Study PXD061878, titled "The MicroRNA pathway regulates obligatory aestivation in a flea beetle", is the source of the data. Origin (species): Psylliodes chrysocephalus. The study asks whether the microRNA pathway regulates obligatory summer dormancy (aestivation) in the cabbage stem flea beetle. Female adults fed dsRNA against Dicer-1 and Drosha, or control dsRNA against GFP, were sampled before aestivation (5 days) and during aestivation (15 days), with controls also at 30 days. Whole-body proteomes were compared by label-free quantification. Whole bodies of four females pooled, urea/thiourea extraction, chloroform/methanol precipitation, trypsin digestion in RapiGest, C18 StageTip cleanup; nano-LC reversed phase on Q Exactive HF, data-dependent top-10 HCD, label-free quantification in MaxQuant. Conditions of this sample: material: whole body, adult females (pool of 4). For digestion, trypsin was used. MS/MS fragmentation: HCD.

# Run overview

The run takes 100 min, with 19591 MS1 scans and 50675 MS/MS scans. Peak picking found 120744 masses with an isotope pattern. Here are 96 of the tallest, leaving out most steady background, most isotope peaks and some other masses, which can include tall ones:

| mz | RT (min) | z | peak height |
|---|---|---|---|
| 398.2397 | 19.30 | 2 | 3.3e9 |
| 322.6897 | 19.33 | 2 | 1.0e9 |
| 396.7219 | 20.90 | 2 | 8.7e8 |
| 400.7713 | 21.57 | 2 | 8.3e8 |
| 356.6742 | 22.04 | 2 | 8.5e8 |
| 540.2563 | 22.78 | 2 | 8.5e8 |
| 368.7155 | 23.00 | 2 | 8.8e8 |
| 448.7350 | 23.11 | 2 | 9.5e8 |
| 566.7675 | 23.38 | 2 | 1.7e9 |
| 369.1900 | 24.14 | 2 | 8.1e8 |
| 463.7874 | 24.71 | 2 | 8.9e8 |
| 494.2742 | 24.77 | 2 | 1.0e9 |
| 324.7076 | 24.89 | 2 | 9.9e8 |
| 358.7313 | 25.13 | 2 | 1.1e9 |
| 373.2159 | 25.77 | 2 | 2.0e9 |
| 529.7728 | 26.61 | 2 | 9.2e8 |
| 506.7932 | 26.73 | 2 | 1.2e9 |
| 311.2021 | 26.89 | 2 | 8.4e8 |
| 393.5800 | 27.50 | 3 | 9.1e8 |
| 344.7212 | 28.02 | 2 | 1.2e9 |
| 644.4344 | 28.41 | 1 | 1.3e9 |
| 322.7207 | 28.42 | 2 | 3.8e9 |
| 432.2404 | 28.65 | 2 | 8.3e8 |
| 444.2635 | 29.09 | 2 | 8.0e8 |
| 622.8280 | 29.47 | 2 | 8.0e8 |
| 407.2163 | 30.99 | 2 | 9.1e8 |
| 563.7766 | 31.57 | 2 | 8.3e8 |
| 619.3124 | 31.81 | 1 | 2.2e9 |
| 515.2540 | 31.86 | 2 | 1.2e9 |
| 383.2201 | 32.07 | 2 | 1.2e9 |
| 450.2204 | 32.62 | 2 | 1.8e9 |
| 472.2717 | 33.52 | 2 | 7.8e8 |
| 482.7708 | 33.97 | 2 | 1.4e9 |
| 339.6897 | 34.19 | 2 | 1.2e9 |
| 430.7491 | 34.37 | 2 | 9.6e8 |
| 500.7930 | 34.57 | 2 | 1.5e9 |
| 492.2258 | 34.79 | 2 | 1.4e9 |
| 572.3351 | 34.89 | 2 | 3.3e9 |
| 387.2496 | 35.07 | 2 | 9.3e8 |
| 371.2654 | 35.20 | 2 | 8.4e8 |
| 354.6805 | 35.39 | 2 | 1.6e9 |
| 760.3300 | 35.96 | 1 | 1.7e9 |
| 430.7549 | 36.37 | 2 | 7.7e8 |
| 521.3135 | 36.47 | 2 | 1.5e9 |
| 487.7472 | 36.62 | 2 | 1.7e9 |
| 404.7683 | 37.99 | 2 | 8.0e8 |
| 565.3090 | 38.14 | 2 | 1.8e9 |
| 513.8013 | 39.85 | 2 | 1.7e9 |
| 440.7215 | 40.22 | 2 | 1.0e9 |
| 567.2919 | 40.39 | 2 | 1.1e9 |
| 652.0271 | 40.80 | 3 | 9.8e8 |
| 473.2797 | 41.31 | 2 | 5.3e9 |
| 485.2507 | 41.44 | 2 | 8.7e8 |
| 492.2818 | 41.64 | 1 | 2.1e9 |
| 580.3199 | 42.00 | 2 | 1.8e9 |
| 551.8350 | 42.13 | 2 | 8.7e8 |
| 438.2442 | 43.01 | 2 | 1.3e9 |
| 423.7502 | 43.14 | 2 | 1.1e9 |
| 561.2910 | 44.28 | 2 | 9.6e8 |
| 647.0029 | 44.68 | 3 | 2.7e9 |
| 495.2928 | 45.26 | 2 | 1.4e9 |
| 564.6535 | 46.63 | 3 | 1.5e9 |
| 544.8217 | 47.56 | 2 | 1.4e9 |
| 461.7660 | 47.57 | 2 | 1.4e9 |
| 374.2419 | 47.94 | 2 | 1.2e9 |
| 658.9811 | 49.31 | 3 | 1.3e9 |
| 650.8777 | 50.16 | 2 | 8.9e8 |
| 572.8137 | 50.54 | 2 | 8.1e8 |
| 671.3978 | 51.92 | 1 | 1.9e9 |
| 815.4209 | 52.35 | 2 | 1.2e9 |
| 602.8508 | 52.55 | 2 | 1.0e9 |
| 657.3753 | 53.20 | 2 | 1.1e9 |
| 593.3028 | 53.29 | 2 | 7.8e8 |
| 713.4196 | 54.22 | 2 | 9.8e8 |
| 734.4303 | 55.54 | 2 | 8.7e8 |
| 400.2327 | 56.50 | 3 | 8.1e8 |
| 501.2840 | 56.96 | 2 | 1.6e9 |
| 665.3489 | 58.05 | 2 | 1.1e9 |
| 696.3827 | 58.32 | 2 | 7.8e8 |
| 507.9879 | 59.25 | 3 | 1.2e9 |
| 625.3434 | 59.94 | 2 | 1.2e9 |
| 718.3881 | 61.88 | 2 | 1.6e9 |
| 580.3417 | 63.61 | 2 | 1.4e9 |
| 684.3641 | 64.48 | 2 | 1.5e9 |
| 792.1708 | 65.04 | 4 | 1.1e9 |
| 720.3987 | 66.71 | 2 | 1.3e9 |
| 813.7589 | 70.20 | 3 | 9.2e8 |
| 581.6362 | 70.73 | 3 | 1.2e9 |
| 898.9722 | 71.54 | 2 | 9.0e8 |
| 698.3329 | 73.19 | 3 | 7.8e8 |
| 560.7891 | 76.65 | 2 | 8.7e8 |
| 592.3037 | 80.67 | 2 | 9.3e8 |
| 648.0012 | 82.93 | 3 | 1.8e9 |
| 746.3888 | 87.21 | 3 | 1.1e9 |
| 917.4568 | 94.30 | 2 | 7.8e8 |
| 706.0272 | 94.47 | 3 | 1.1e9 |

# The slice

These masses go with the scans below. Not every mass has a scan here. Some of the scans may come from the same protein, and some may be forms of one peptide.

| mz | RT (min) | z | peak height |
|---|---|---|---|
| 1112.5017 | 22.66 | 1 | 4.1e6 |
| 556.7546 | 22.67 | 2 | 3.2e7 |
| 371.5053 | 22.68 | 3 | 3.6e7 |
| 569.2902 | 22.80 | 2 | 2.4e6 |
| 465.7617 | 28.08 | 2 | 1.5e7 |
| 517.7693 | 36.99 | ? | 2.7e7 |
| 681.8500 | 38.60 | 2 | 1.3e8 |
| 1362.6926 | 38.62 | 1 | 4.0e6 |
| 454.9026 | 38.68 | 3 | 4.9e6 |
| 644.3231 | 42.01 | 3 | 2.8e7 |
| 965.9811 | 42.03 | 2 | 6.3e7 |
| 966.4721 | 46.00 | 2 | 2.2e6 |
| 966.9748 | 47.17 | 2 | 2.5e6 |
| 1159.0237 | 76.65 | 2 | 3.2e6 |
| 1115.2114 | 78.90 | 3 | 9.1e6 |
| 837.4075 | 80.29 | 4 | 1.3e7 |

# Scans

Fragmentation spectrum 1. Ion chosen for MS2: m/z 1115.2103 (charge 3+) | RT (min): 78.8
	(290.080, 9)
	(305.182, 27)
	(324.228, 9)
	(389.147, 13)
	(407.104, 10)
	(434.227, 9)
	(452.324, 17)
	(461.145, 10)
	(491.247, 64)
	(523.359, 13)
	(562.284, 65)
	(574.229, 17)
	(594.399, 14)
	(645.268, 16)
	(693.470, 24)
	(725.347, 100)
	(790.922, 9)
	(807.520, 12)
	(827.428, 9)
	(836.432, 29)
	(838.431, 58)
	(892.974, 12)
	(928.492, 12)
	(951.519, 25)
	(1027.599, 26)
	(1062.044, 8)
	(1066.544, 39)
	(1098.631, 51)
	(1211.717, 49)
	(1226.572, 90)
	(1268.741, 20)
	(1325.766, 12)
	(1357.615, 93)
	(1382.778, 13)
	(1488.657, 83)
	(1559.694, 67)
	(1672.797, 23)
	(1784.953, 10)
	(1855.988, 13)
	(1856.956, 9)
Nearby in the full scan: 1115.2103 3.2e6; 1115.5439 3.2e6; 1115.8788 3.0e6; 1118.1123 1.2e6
Best hit: KPLIAAVNGYALGGGC(+57.02)ELAMMC(+57.02)DIIYAGESAK (firm)
Source protein: Probable enoyl-CoA hydratase, mitochondrial (PSYICH_LOCUS2354, A0A9P0G7N4)
Annotation:
	(290.080, 9) int(C(+57.02)E)
	(305.182, 27) y3
	(324.228, 9) int(PLI)
	(389.147, 13) int(C(+57.02)DI)
	(407.104, 10) int(MC(+57.02)D)
	(434.227, 9) y4
	(452.324, 17) b4
	(461.145, 10) unknown
	(491.247, 64) y5
	(523.359, 13) b5
	(562.284, 65) y6
	(574.229, 17) unknown
	(594.399, 14) b6
	(645.268, 16) unknown
	(693.470, 24) b7
	(725.347, 100) y7
	(790.922, 9) unknown
	(807.520, 12) b8
	(827.428, 9) b17-H2O(2+)
	(836.432, 29) b17(2+)
	(838.431, 58) y8
	(892.974, 12) b18(2+)
	(928.492, 12) b19(2+)
	(951.519, 25) y9
	(1027.599, 26) b10
	(1062.044, 8) unknown
	(1066.544, 39) y10
	(1098.631, 51) b11
	(1211.717, 49) b12
	(1226.572, 90) y11
	(1268.741, 20) b13
	(1325.766, 12) b14
	(1357.615, 93) y12
	(1382.778, 13) b15
	(1488.657, 83) y13
	(1559.694, 67) y14
	(1672.797, 23) y15
	(1784.953, 10) b18
	(1855.988, 13) b19
	(1856.956, 9) unknown

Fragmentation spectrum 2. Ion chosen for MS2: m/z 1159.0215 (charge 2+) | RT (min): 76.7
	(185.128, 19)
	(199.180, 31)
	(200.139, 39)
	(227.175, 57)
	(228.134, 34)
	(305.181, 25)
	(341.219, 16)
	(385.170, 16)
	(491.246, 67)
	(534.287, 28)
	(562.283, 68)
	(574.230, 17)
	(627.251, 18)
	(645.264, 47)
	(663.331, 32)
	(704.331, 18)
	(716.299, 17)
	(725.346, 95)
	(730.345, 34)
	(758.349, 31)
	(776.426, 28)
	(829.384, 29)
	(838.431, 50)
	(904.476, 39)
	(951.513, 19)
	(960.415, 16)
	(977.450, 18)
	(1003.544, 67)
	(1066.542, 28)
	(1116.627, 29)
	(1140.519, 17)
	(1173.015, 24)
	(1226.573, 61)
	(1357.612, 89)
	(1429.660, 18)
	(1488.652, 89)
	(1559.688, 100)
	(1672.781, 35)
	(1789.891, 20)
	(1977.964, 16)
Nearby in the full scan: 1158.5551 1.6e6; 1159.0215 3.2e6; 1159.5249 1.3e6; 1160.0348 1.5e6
Compared with scan 1, this peptide measures about 1026.58 Da lighter. Recurring here: that scan's y8, y9, y10, y11, y12, y13, y14 and y15.
Best hit: ALGGGC(+57.02)ELAMMC(+57.02)DIIYAGESAK (firm)
Source protein: Probable enoyl-CoA hydratase, mitochondrial (PSYICH_LOCUS2354, A0A9P0G7N4)
Annotation:
	(185.128, 19) b2
	(199.180, 31) int(II-CO)
	(200.139, 39) y2-H2O
	(227.175, 57) int(II)
	(228.134, 34) int(LGG)
	(305.181, 25) y3
	(341.219, 16) unknown
	(385.170, 16) unknown
	(491.246, 67) y5
	(534.287, 28) unknown
	(562.283, 68) y6
	(574.230, 17) unknown
	(627.251, 18) b7-H2O
	(645.264, 47) b7
	(663.331, 32) unknown
	(704.331, 18) unknown
	(716.299, 17) unknown
	(725.346, 95) y7
	(730.345, 34) unknown
	(758.349, 31) b8
	(776.426, 28) unknown
	(829.384, 29) b9
	(838.431, 50) y8
	(904.476, 39) unknown
	(951.513, 19) y9
	(960.415, 16) unknown
	(977.450, 18) unknown
	(1003.544, 67) unknown
	(1066.542, 28) y10
	(1116.627, 29) unknown
	(1140.519, 17) unknown
	(1173.015, 24) unknown
	(1226.573, 61) y11
	(1357.612, 89) y12
	(1429.660, 18) unknown
	(1488.652, 89) y13
	(1559.688, 100) y14
	(1672.781, 35) y15
	(1789.891, 20) unknown
	(1977.964, 16) unknown

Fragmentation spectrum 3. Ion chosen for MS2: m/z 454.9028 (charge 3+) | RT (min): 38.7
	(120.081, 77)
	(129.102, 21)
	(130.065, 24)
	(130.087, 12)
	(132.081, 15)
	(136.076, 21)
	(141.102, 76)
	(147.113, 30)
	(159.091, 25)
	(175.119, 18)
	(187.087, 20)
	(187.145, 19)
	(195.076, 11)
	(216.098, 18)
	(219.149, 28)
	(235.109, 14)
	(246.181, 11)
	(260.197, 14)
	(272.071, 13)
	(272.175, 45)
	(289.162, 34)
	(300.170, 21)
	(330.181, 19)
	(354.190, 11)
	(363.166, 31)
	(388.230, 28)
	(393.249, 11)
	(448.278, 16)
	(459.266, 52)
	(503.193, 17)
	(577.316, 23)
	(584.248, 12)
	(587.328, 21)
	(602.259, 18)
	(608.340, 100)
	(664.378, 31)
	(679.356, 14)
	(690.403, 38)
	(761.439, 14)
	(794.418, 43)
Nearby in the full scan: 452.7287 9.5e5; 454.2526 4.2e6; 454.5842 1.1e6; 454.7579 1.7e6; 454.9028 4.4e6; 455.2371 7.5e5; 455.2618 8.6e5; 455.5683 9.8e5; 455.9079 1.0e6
Best hit: EC(+57.02)VNVALESTLK (firm)
Source protein: Probable enoyl-CoA hydratase, mitochondrial (PSYICH_LOCUS2354, A0A9P0G7N4)
Annotation:
	(120.081, 77) unknown
	(129.102, 21) y1-H2O
	(130.065, 24) unknown
	(130.087, 12) y1-NH3
	(132.081, 15) unknown
	(136.076, 21) unknown
	(141.102, 76) unknown
	(147.113, 30) y1
	(159.091, 25) unknown
	(175.119, 18) unknown
	(187.087, 20) unknown
	(187.145, 19) unknown
	(195.076, 11) unknown
	(216.098, 18) unknown
	(219.149, 28) unknown
	(235.109, 14) unknown
	(246.181, 11) unknown
	(260.197, 14) y2
	(272.071, 13) b2-H2O
	(272.175, 45) unknown
	(289.162, 34) y5(2+)
	(300.170, 21) unknown
	(330.181, 19) unknown
	(354.190, 11) unknown
	(363.166, 31) unknown
	(388.230, 28) unknown
	(393.249, 11) unknown
	(448.278, 16) y4
	(459.266, 52) unknown
	(503.193, 17) b4
	(577.316, 23) y5
	(584.248, 12) b5-H2O
	(587.328, 21) unknown
	(602.259, 18) b5
	(608.340, 100) unknown
	(664.378, 31) unknown
	(679.356, 14) unknown
	(690.403, 38) y6
	(761.439, 14) y7
	(794.418, 43) unknown

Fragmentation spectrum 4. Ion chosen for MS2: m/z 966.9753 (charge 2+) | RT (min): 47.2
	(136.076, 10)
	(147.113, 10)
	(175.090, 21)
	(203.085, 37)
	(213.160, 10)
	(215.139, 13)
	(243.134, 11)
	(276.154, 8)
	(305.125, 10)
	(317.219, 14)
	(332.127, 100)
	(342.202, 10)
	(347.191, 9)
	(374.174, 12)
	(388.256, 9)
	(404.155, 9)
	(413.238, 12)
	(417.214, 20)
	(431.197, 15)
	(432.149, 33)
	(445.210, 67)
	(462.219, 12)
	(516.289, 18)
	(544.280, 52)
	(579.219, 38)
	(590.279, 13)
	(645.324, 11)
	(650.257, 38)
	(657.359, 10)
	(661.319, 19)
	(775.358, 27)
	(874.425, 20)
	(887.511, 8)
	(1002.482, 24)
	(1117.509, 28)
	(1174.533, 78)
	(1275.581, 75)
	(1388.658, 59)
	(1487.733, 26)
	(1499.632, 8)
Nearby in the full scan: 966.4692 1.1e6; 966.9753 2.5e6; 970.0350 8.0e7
Best hit: AMEIVLTGN(+0.98)QVNAQDAEK picked at isotope +1 (good)
Source protein: Probable enoyl-CoA hydratase, mitochondrial (PSYICH_LOCUS2354, A0A9P0G7N4)
Annotation:
	(136.076, 10) unknown
	(147.113, 10) y1
	(175.090, 21) a2
	(203.085, 37) b2
	(213.160, 10) int(IV)
	(215.139, 13) int(LT)
	(243.134, 11) int(EI)
	(276.154, 8) y2
	(305.125, 10) unknown
	(317.219, 14) unknown
	(332.127, 100) b3
	(342.202, 10) int(EIV)
	(347.191, 9) y3
	(374.174, 12) int(MEI)
	(388.256, 9) unknown
	(404.155, 9) unknown
	(413.238, 12) unknown
	(417.214, 20) a4
	(431.197, 15) unknown
	(432.149, 33) unknown
	(445.210, 67) b4
	(462.219, 12) y4
	(516.289, 18) a5
	(544.280, 52) b5
	(579.219, 38) unknown
	(590.279, 13) y5
	(645.324, 11) unknown
	(650.257, 38) unknown
	(657.359, 10) b6
	(661.319, 19) y6
	(775.358, 27) y7
	(874.425, 20) y8
	(887.511, 8) unknown
	(1002.482, 24) y9
	(1117.509, 28) y10
	(1174.533, 78) y11
	(1275.581, 75) y12
	(1388.658, 59) y13
	(1487.733, 26) y14
	(1499.632, 8) unknown

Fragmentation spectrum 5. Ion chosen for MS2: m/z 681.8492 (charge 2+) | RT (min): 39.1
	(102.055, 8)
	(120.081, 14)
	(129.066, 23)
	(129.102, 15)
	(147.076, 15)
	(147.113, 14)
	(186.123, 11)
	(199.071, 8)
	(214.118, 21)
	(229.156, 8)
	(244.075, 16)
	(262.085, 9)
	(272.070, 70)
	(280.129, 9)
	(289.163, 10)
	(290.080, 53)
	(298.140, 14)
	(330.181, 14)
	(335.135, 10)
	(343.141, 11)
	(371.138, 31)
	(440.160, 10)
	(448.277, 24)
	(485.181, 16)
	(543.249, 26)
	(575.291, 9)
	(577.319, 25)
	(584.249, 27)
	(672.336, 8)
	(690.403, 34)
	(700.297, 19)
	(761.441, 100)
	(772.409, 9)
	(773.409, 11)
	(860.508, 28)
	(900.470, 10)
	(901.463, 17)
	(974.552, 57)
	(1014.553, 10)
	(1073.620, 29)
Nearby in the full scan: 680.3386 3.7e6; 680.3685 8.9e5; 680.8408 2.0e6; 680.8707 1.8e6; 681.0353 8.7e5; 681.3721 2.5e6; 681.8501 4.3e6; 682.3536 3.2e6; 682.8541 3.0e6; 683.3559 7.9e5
The same neutral mass as scan 3, in a different charge state and at about the same time. The peaks in common include scan 3's y1, y4, y5, y6 and y7.
Best hit: EC(+57.02)VNVALESTLK (firm)
Source protein: Probable enoyl-CoA hydratase, mitochondrial (PSYICH_LOCUS2354, A0A9P0G7N4)
Annotation:
	(102.055, 8) a1
	(120.081, 14) unknown
	(129.066, 23) unknown
	(129.102, 15) y1-H2O
	(147.076, 15) unknown
	(147.113, 14) y1
	(186.123, 11) int(VN-CO)
	(199.071, 8) unknown
	(214.118, 21) int(VN)
	(229.156, 8) unknown
	(244.075, 16) unknown
	(262.085, 9) a2
	(272.070, 70) b2-H2O
	(280.129, 9) unknown
	(289.163, 10) unknown
	(290.080, 53) b2
	(298.140, 14) unknown
	(330.181, 14) unknown
	(335.135, 10) unknown
	(343.141, 11) unknown
	(371.138, 31) b3-H2O
	(440.160, 10) unknown
	(448.277, 24) y4
	(485.181, 16) b4-H2O
	(543.249, 26) unknown
	(575.291, 9) unknown
	(577.319, 25) y5
	(584.249, 27) b5-H2O
	(672.336, 8) unknown
	(690.403, 34) y6
	(700.297, 19) unknown
	(761.441, 100) y7
	(772.409, 9) unknown
	(773.409, 11) unknown
	(860.508, 28) y8
	(900.470, 10) unknown
	(901.463, 17) unknown
	(974.552, 57) y9
	(1014.553, 10) unknown
	(1073.620, 29) y10

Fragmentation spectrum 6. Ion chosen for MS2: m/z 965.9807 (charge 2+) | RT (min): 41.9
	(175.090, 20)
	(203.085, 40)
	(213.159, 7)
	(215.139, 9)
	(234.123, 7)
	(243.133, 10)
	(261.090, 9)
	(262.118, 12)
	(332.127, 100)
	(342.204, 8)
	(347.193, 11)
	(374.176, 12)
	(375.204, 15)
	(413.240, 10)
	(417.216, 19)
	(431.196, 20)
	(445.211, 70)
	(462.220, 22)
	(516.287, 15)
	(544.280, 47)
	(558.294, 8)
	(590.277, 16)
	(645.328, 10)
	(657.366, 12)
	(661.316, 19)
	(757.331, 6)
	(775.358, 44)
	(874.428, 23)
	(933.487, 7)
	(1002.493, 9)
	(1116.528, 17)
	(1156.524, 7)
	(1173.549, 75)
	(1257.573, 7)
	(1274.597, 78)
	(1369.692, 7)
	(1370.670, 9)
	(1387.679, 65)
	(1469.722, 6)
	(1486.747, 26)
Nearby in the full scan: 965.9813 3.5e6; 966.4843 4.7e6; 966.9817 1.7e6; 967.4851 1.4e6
Best hit: AMEIVLTGNQVNAQDAEK (firm)
Source protein: Probable enoyl-CoA hydratase, mitochondrial (PSYICH_LOCUS2354, A0A9P0G7N4)
Annotation:
	(175.090, 20) a2
	(203.085, 40) b2
	(213.159, 7) int(IV)
	(215.139, 9) int(LT)
	(234.123, 7) unknown
	(243.133, 10) int(EI)
	(261.090, 9) int(ME)
	(262.118, 12) unknown
	(332.127, 100) b3
	(342.204, 8) int(EIV)
	(347.193, 11) y3
	(374.176, 12) int(MEI)
	(375.204, 15) unknown
	(413.240, 10) unknown
	(417.216, 19) a4
	(431.196, 20) unknown
	(445.211, 70) b4
	(462.220, 22) y4
	(516.287, 15) a5
	(544.280, 47) b5
	(558.294, 8) unknown
	(590.277, 16) y5
	(645.328, 10) unknown
	(657.366, 12) b6
	(661.316, 19) y6
	(757.331, 6) unknown
	(775.358, 44) y7
	(874.428, 23) y8
	(933.487, 7) unknown
	(1002.493, 9) y9
	(1116.528, 17) y10
	(1156.524, 7) y11-NH3
	(1173.549, 75) y11
	(1257.573, 7) y12-NH3
	(1274.597, 78) y12
	(1369.692, 7) unknown
	(1370.670, 9) unknown
	(1387.679, 65) y13
	(1469.722, 6) unknown
	(1486.747, 26) y14

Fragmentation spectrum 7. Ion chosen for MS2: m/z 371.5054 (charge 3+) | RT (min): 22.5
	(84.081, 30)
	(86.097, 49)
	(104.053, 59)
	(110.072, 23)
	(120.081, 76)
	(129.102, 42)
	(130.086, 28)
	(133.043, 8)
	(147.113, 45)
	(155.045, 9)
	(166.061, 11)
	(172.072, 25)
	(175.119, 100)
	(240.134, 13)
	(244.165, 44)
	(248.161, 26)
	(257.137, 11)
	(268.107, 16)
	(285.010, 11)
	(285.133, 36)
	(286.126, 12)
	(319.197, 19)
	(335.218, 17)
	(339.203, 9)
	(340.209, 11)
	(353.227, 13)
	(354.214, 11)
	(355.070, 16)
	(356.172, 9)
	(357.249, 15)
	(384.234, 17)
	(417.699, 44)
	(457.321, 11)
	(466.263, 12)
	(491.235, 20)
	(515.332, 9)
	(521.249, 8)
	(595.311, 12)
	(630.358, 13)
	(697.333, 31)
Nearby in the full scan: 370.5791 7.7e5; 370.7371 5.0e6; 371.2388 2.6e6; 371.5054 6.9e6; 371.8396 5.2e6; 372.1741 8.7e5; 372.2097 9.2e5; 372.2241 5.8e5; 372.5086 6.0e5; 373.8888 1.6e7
Best hit: MFHAC(+57.02)FATK (firm)
Source protein: Probable enoyl-CoA hydratase, mitochondrial (PSYICH_LOCUS2354, A0A9P0G7N4)
Annotation:
	(84.081, 30) imm K-NH3
	(86.097, 49) unknown
	(104.053, 59) imm M
	(110.072, 23) imm H
	(120.081, 76) imm F
	(129.102, 42) y1-H2O
	(130.086, 28) y1-NH3
	(133.043, 8) imm C(cam)
	(147.113, 45) y1
	(155.045, 9) unknown
	(166.061, 11) unknown
	(172.072, 25) unknown
	(175.119, 100) unknown
	(240.134, 13) unknown
	(244.165, 44) unknown
	(248.161, 26) y2
	(257.137, 11) unknown
	(268.107, 16) unknown
	(285.010, 11) unknown
	(285.133, 36) unknown
	(286.126, 12) unknown
	(319.197, 19) y3
	(335.218, 17) unknown
	(339.203, 9) unknown
	(340.209, 11) unknown
	(353.227, 13) unknown
	(354.214, 11) unknown
	(355.070, 16) unknown
	(356.172, 9) int(FHA)
	(357.249, 15) unknown
	(384.234, 17) unknown
	(417.699, 44) y7(2+)
	(457.321, 11) unknown
	(466.263, 12) y4
	(491.235, 20) y8(2+)
	(515.332, 9) unknown
	(521.249, 8) unknown
	(595.311, 12) unknown
	(630.358, 13) unknown
	(697.333, 31) y6

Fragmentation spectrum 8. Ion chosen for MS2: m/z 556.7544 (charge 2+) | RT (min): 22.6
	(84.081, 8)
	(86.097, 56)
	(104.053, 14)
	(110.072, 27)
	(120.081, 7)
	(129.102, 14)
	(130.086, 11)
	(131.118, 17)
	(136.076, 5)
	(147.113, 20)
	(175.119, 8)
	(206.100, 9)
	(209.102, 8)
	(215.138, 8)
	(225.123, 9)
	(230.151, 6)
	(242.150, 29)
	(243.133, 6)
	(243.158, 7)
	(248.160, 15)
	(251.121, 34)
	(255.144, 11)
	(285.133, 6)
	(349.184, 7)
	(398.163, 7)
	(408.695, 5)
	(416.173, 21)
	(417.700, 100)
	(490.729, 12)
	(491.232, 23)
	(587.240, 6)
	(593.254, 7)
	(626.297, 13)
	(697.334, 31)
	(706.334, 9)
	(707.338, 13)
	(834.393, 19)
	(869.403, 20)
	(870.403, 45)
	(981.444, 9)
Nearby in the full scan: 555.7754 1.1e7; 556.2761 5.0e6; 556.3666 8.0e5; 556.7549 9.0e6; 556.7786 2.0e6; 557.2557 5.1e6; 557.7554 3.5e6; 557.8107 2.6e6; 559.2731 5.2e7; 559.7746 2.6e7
Same neutral mass as scan 7, at another charge and at about the same time. Recurring here: that scan's y1, y2, y6, y7(2+) and y8(2+).
Best hit: MFHAC(+57.02)FATK (firm)
Source protein: Probable enoyl-CoA hydratase, mitochondrial (PSYICH_LOCUS2354, A0A9P0G7N4)
Annotation:
	(84.081, 8) imm K-NH3
	(86.097, 56) unknown
	(104.053, 14) imm M
	(110.072, 27) imm H
	(120.081, 7) imm F
	(129.102, 14) y1-H2O
	(130.086, 11) y1-NH3
	(131.118, 17) unknown
	(136.076, 5) unknown
	(147.113, 20) y1
	(175.119, 8) unknown
	(206.100, 9) unknown
	(209.102, 8) int(HA)
	(215.138, 8) unknown
	(225.123, 9) y4-NH3(2+)
	(230.151, 6) y2-H2O
	(242.150, 29) unknown
	(243.133, 6) unknown
	(243.158, 7) unknown
	(248.160, 15) y2
	(251.121, 34) a2
	(255.144, 11) unknown
	(285.133, 6) int(FH)
	(349.184, 7) unknown
	(398.163, 7) b3-H2O
	(408.695, 5) y7-H2O(2+)
	(416.173, 21) b3
	(417.700, 100) y7(2+)
	(490.729, 12) unknown
	(491.232, 23) y8(2+)
	(587.240, 6) unknown
	(593.254, 7) unknown
	(626.297, 13) y5
	(697.334, 31) y6
	(706.334, 9) unknown
	(707.338, 13) unknown
	(834.393, 19) y7
	(869.403, 20) unknown
	(870.403, 45) unknown
	(981.444, 9) unknown
Another precursor seems to contribute: IQYLEDSSR, 2+, precursor 555.77. Ions: 175.119 is y1, 242.150 is b2, 349.184 is y3, 593.254 is y5, 706.334 is y6, 869.403 is y7

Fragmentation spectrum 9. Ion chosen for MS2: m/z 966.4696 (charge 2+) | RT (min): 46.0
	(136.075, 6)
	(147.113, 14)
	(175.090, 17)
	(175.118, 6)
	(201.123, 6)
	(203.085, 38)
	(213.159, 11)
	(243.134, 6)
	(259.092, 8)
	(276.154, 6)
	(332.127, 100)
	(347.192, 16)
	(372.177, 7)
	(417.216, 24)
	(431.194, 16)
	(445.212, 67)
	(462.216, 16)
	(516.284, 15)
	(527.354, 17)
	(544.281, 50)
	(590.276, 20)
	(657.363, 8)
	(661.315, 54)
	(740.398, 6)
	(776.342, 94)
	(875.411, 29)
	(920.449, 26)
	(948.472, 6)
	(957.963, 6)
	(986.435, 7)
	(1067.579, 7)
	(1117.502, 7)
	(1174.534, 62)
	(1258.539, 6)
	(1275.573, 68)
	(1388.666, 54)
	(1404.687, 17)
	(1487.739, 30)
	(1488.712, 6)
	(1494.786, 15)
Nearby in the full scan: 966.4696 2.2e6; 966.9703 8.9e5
Relative to scan 6, this peptide measures about 0.98 Da heavier. Recurring here: scan 6's b3, b4, b5, b6, y3, y4, y5 and y6. Shifted by that mass: scan 6's y7 to 776.342, y8 to 875.411, y10 to 1117.502, y11 to 1174.534, y12 to 1275.573.
Best hit: AMEIVLTGNQVN(+0.98)AQDAEK (firm)
Source protein: Probable enoyl-CoA hydratase, mitochondrial (PSYICH_LOCUS2354, A0A9P0G7N4)
Annotation:
	(136.075, 6) unknown
	(147.113, 14) y1
	(175.090, 17) a2
	(175.118, 6) unknown
	(201.123, 6) unknown
	(203.085, 38) b2
	(213.159, 11) int(IV)
	(243.134, 6) int(EI)
	(259.092, 8) unknown
	(276.154, 6) y2
	(332.127, 100) b3
	(347.192, 16) y3
	(372.177, 7) unknown
	(417.216, 24) a4
	(431.194, 16) unknown
	(445.212, 67) b4
	(462.216, 16) y4
	(516.284, 15) a5
	(527.354, 17) unknown
	(544.281, 50) b5
	(590.276, 20) y5
	(657.363, 8) b6
	(661.315, 54) y6
	(740.398, 6) b7-H2O
	(776.342, 94) y7
	(875.411, 29) y8
	(920.449, 26) unknown
	(948.472, 6) unknown
	(957.963, 6) parent-NH3(2+)
	(986.435, 7) y9-NH3
	(1067.579, 7) unknown
	(1117.502, 7) y10
	(1174.534, 62) y11
	(1258.539, 6) unknown
	(1275.573, 68) y12
	(1388.666, 54) y13
	(1404.687, 17) unknown
	(1487.739, 30) y14
	(1488.712, 6) unknown
	(1494.786, 15) unknown

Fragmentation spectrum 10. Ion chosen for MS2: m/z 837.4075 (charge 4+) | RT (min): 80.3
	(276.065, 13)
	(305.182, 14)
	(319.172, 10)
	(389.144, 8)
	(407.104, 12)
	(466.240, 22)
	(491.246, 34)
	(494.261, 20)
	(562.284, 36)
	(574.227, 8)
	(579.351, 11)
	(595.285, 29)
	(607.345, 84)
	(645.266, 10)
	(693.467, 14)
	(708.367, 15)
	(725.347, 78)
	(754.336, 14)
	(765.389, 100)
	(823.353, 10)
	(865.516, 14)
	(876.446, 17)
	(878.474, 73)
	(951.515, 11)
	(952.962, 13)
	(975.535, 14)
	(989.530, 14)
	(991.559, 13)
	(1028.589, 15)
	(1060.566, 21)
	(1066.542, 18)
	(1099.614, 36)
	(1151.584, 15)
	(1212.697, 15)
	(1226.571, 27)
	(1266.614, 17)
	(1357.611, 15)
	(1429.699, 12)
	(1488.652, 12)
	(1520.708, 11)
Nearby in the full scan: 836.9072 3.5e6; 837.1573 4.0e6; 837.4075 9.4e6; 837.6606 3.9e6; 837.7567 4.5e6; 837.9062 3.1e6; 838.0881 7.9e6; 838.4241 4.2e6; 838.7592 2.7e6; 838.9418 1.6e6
Best hit: KPLIAAVN(+0.98)GYALGGGC(+57.02)ELAMMC(+57.02)DIIYAGESAK picked at isotope +2 (good)
Source protein: Probable enoyl-CoA hydratase, mitochondrial (PSYICH_LOCUS2354, A0A9P0G7N4)
Annotation:
	(276.065, 13) unknown
	(305.182, 14) y3
	(319.172, 10) unknown
	(389.144, 8) unknown
	(407.104, 12) int(MC(+57.02)D)
	(466.240, 22) unknown
	(491.246, 34) y5
	(494.261, 20) unknown
	(562.284, 36) y6
	(574.227, 8) unknown
	(579.351, 11) unknown
	(595.285, 29) unknown
	(607.345, 84) unknown
	(645.266, 10) unknown
	(693.467, 14) b7
	(708.367, 15) unknown
	(725.347, 78) y7
	(754.336, 14) unknown
	(765.389, 100) unknown
	(823.353, 10) unknown
	(865.516, 14) b9
	(876.446, 17) unknown
	(878.474, 73) unknown
	(951.515, 11) y9
	(952.962, 13) unknown
	(975.535, 14) unknown
	(989.530, 14) unknown
	(991.559, 13) unknown
	(1028.589, 15) unknown
	(1060.566, 21) unknown
	(1066.542, 18) y10
	(1099.614, 36) b11
	(1151.584, 15) unknown
	(1212.697, 15) b12
	(1226.571, 27) y11
	(1266.614, 17) unknown
	(1357.611, 15) y12
	(1429.699, 12) unknown
	(1488.652, 12) y13
	(1520.708, 11) b29(2+)

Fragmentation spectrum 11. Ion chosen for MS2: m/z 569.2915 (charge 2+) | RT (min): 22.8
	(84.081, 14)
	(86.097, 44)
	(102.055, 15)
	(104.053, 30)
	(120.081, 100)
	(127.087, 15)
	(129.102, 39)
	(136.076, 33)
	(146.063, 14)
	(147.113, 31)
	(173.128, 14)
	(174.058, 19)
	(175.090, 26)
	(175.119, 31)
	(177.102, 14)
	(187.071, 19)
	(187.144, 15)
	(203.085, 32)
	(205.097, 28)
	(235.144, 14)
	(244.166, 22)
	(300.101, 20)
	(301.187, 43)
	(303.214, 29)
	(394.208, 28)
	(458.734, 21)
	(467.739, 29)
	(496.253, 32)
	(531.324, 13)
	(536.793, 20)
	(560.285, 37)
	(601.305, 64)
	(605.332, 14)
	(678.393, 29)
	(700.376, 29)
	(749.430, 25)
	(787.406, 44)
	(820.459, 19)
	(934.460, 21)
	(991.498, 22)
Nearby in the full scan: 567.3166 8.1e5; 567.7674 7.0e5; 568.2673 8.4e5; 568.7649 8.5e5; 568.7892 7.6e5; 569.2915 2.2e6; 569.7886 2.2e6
Best hit: EGMAAFVEKR (firm)
Source protein: Probable enoyl-CoA hydratase, mitochondrial (PSYICH_LOCUS2354, A0A9P0G7N4)
Annotation:
	(84.081, 14) imm K-NH3
	(86.097, 44) unknown
	(102.055, 15) a1
	(104.053, 30) imm M
	(120.081, 100) imm F
	(127.087, 15) unknown
	(129.102, 39) unknown
	(136.076, 33) unknown
	(146.063, 14) unknown
	(147.113, 31) unknown
	(173.128, 14) unknown
	(174.058, 19) unknown
	(175.090, 26) int(MA-CO)
	(175.119, 31) y1
	(177.102, 14) unknown
	(187.071, 19) b2
	(187.144, 15) unknown
	(203.085, 32) int(MA)
	(205.097, 28) unknown
	(235.144, 14) unknown
	(244.166, 22) unknown
	(300.101, 20) b3-H2O
	(301.187, 43) unknown
	(303.214, 29) y2
	(394.208, 28) unknown
	(458.734, 21) unknown
	(467.739, 29) y8-NH3(2+)
	(496.253, 32) y9-NH3(2+)
	(531.324, 13) y4
	(536.793, 20) unknown
	(560.285, 37) parent-H2O(2+)
	(601.305, 64) unknown
	(605.332, 14) unknown
	(678.393, 29) y5
	(700.376, 29) unknown
	(749.430, 25) y6
	(787.406, 44) unknown
	(820.459, 19) y7
	(934.460, 21) unknown
	(991.498, 22) y9-NH3

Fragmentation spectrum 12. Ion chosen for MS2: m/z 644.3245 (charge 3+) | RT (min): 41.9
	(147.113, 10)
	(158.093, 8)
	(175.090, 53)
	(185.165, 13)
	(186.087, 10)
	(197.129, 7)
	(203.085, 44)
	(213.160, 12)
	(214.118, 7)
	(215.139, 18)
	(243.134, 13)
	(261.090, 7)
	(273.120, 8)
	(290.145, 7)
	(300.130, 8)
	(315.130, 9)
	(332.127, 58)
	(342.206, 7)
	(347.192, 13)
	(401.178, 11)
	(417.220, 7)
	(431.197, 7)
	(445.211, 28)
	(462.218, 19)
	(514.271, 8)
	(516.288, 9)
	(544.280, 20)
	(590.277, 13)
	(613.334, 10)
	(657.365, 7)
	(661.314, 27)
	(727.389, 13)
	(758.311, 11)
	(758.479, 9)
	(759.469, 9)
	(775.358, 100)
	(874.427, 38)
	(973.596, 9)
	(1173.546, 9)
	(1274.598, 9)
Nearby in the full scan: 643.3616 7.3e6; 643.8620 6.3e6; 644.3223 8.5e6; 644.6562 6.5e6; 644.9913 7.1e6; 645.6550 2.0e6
Same neutral mass as scan 6, at another charge and at about the same time. The peaks in common include scan 6's y3, y4, y5, y6, y7, y8, y11 and y12.
Best hit: AMEIVLTGNQVNAQDAEK (firm)
Source protein: Probable enoyl-CoA hydratase, mitochondrial (PSYICH_LOCUS2354, A0A9P0G7N4)
Annotation:
	(147.113, 10) y1
	(158.093, 8) int(NA-CO)
	(175.090, 53) a2
	(185.165, 13) int(IV-CO)
	(186.087, 10) int(NA)
	(197.129, 7) int(LT-H2O)
	(203.085, 44) b2
	(213.160, 12) int(IV)
	(214.118, 7) int(VN)
	(215.139, 18) int(LT)
	(243.134, 13) int(EI)
	(261.090, 7) int(ME)
	(273.120, 8) int(TGN)
	(290.145, 7) unknown
	(300.130, 8) int(GNQ)
	(315.130, 9) int(AQD)
	(332.127, 58) b3
	(342.206, 7) unknown
	(347.192, 13) y3
	(401.178, 11) int(TGNQ)
	(417.220, 7) unknown
	(431.197, 7) unknown
	(445.211, 28) b4
	(462.218, 19) y4
	(514.271, 8) unknown
	(516.288, 9) a5
	(544.280, 20) b5
	(590.277, 13) y5
	(613.334, 10) unknown
	(657.365, 7) b6
	(661.314, 27) y6
	(727.389, 13) unknown
	(758.311, 11) unknown
	(758.479, 9) unknown
	(759.469, 9) unknown
	(775.358, 100) y7
	(874.427, 38) y8
	(973.596, 9) unknown
	(1173.546, 9) y11
	(1274.598, 9) y12

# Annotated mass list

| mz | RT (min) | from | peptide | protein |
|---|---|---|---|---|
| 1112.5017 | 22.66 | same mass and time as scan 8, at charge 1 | MFHAC(+57.02)FATK | Probable enoyl-CoA hydratase, mitochondrial (A0A9P0G7N4) |
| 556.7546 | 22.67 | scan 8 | MFHAC(+57.02)FATK | Probable enoyl-CoA hydratase, mitochondrial (A0A9P0G7N4) |
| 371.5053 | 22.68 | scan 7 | MFHAC(+57.02)FATK | Probable enoyl-CoA hydratase, mitochondrial (A0A9P0G7N4) |
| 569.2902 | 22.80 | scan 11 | EGMAAFVEKR | Probable enoyl-CoA hydratase, mitochondrial (A0A9P0G7N4) |
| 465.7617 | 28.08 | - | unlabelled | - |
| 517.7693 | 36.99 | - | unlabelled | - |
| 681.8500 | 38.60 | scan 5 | EC(+57.02)VNVALESTLK | Probable enoyl-CoA hydratase, mitochondrial (A0A9P0G7N4) |
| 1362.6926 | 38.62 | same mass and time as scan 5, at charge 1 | EC(+57.02)VNVALESTLK | Probable enoyl-CoA hydratase, mitochondrial (A0A9P0G7N4) |
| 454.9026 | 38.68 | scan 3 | EC(+57.02)VNVALESTLK | Probable enoyl-CoA hydratase, mitochondrial (A0A9P0G7N4) |
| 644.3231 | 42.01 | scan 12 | AMEIVLTGNQVNAQDAEK | Probable enoyl-CoA hydratase, mitochondrial (A0A9P0G7N4) |
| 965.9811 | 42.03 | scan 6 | AMEIVLTGNQVNAQDAEK | Probable enoyl-CoA hydratase, mitochondrial (A0A9P0G7N4) |
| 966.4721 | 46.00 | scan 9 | AMEIVLTGNQVN(+0.98)AQDAEK | Probable enoyl-CoA hydratase, mitochondrial (A0A9P0G7N4) |
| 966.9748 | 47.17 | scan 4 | AMEIVLTGN(+0.98)QVNAQDAEK picked at isotope +1 | Probable enoyl-CoA hydratase, mitochondrial (A0A9P0G7N4) |
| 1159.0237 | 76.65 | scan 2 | ALGGGC(+57.02)ELAMMC(+57.02)DIIYAGESAK | Probable enoyl-CoA hydratase, mitochondrial (A0A9P0G7N4) |
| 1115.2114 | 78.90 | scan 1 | KPLIAAVNGYALGGGC(+57.02)ELAMMC(+57.02)DIIYAGESAK | Probable enoyl-CoA hydratase, mitochondrial (A0A9P0G7N4) |
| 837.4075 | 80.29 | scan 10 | KPLIAAVN(+0.98)GYALGGGC(+57.02)ELAMMC(+57.02)DIIYAGESAK picked at isotope +2 | Probable enoyl-CoA hydratase, mitochondrial (A0A9P0G7N4) |

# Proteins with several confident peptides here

- Scans 1, 2, 3, 4, 5, 6, 7, 8, 9, 10, 11 and 12: 6 peptides of Probable enoyl-CoA hydratase, mitochondrial (PSYICH_LOCUS2354, A0A9P0G7N4). These scans cover residues 135-166, 195-212, 249-260, 269-277 and 281-290 of its 297 residues.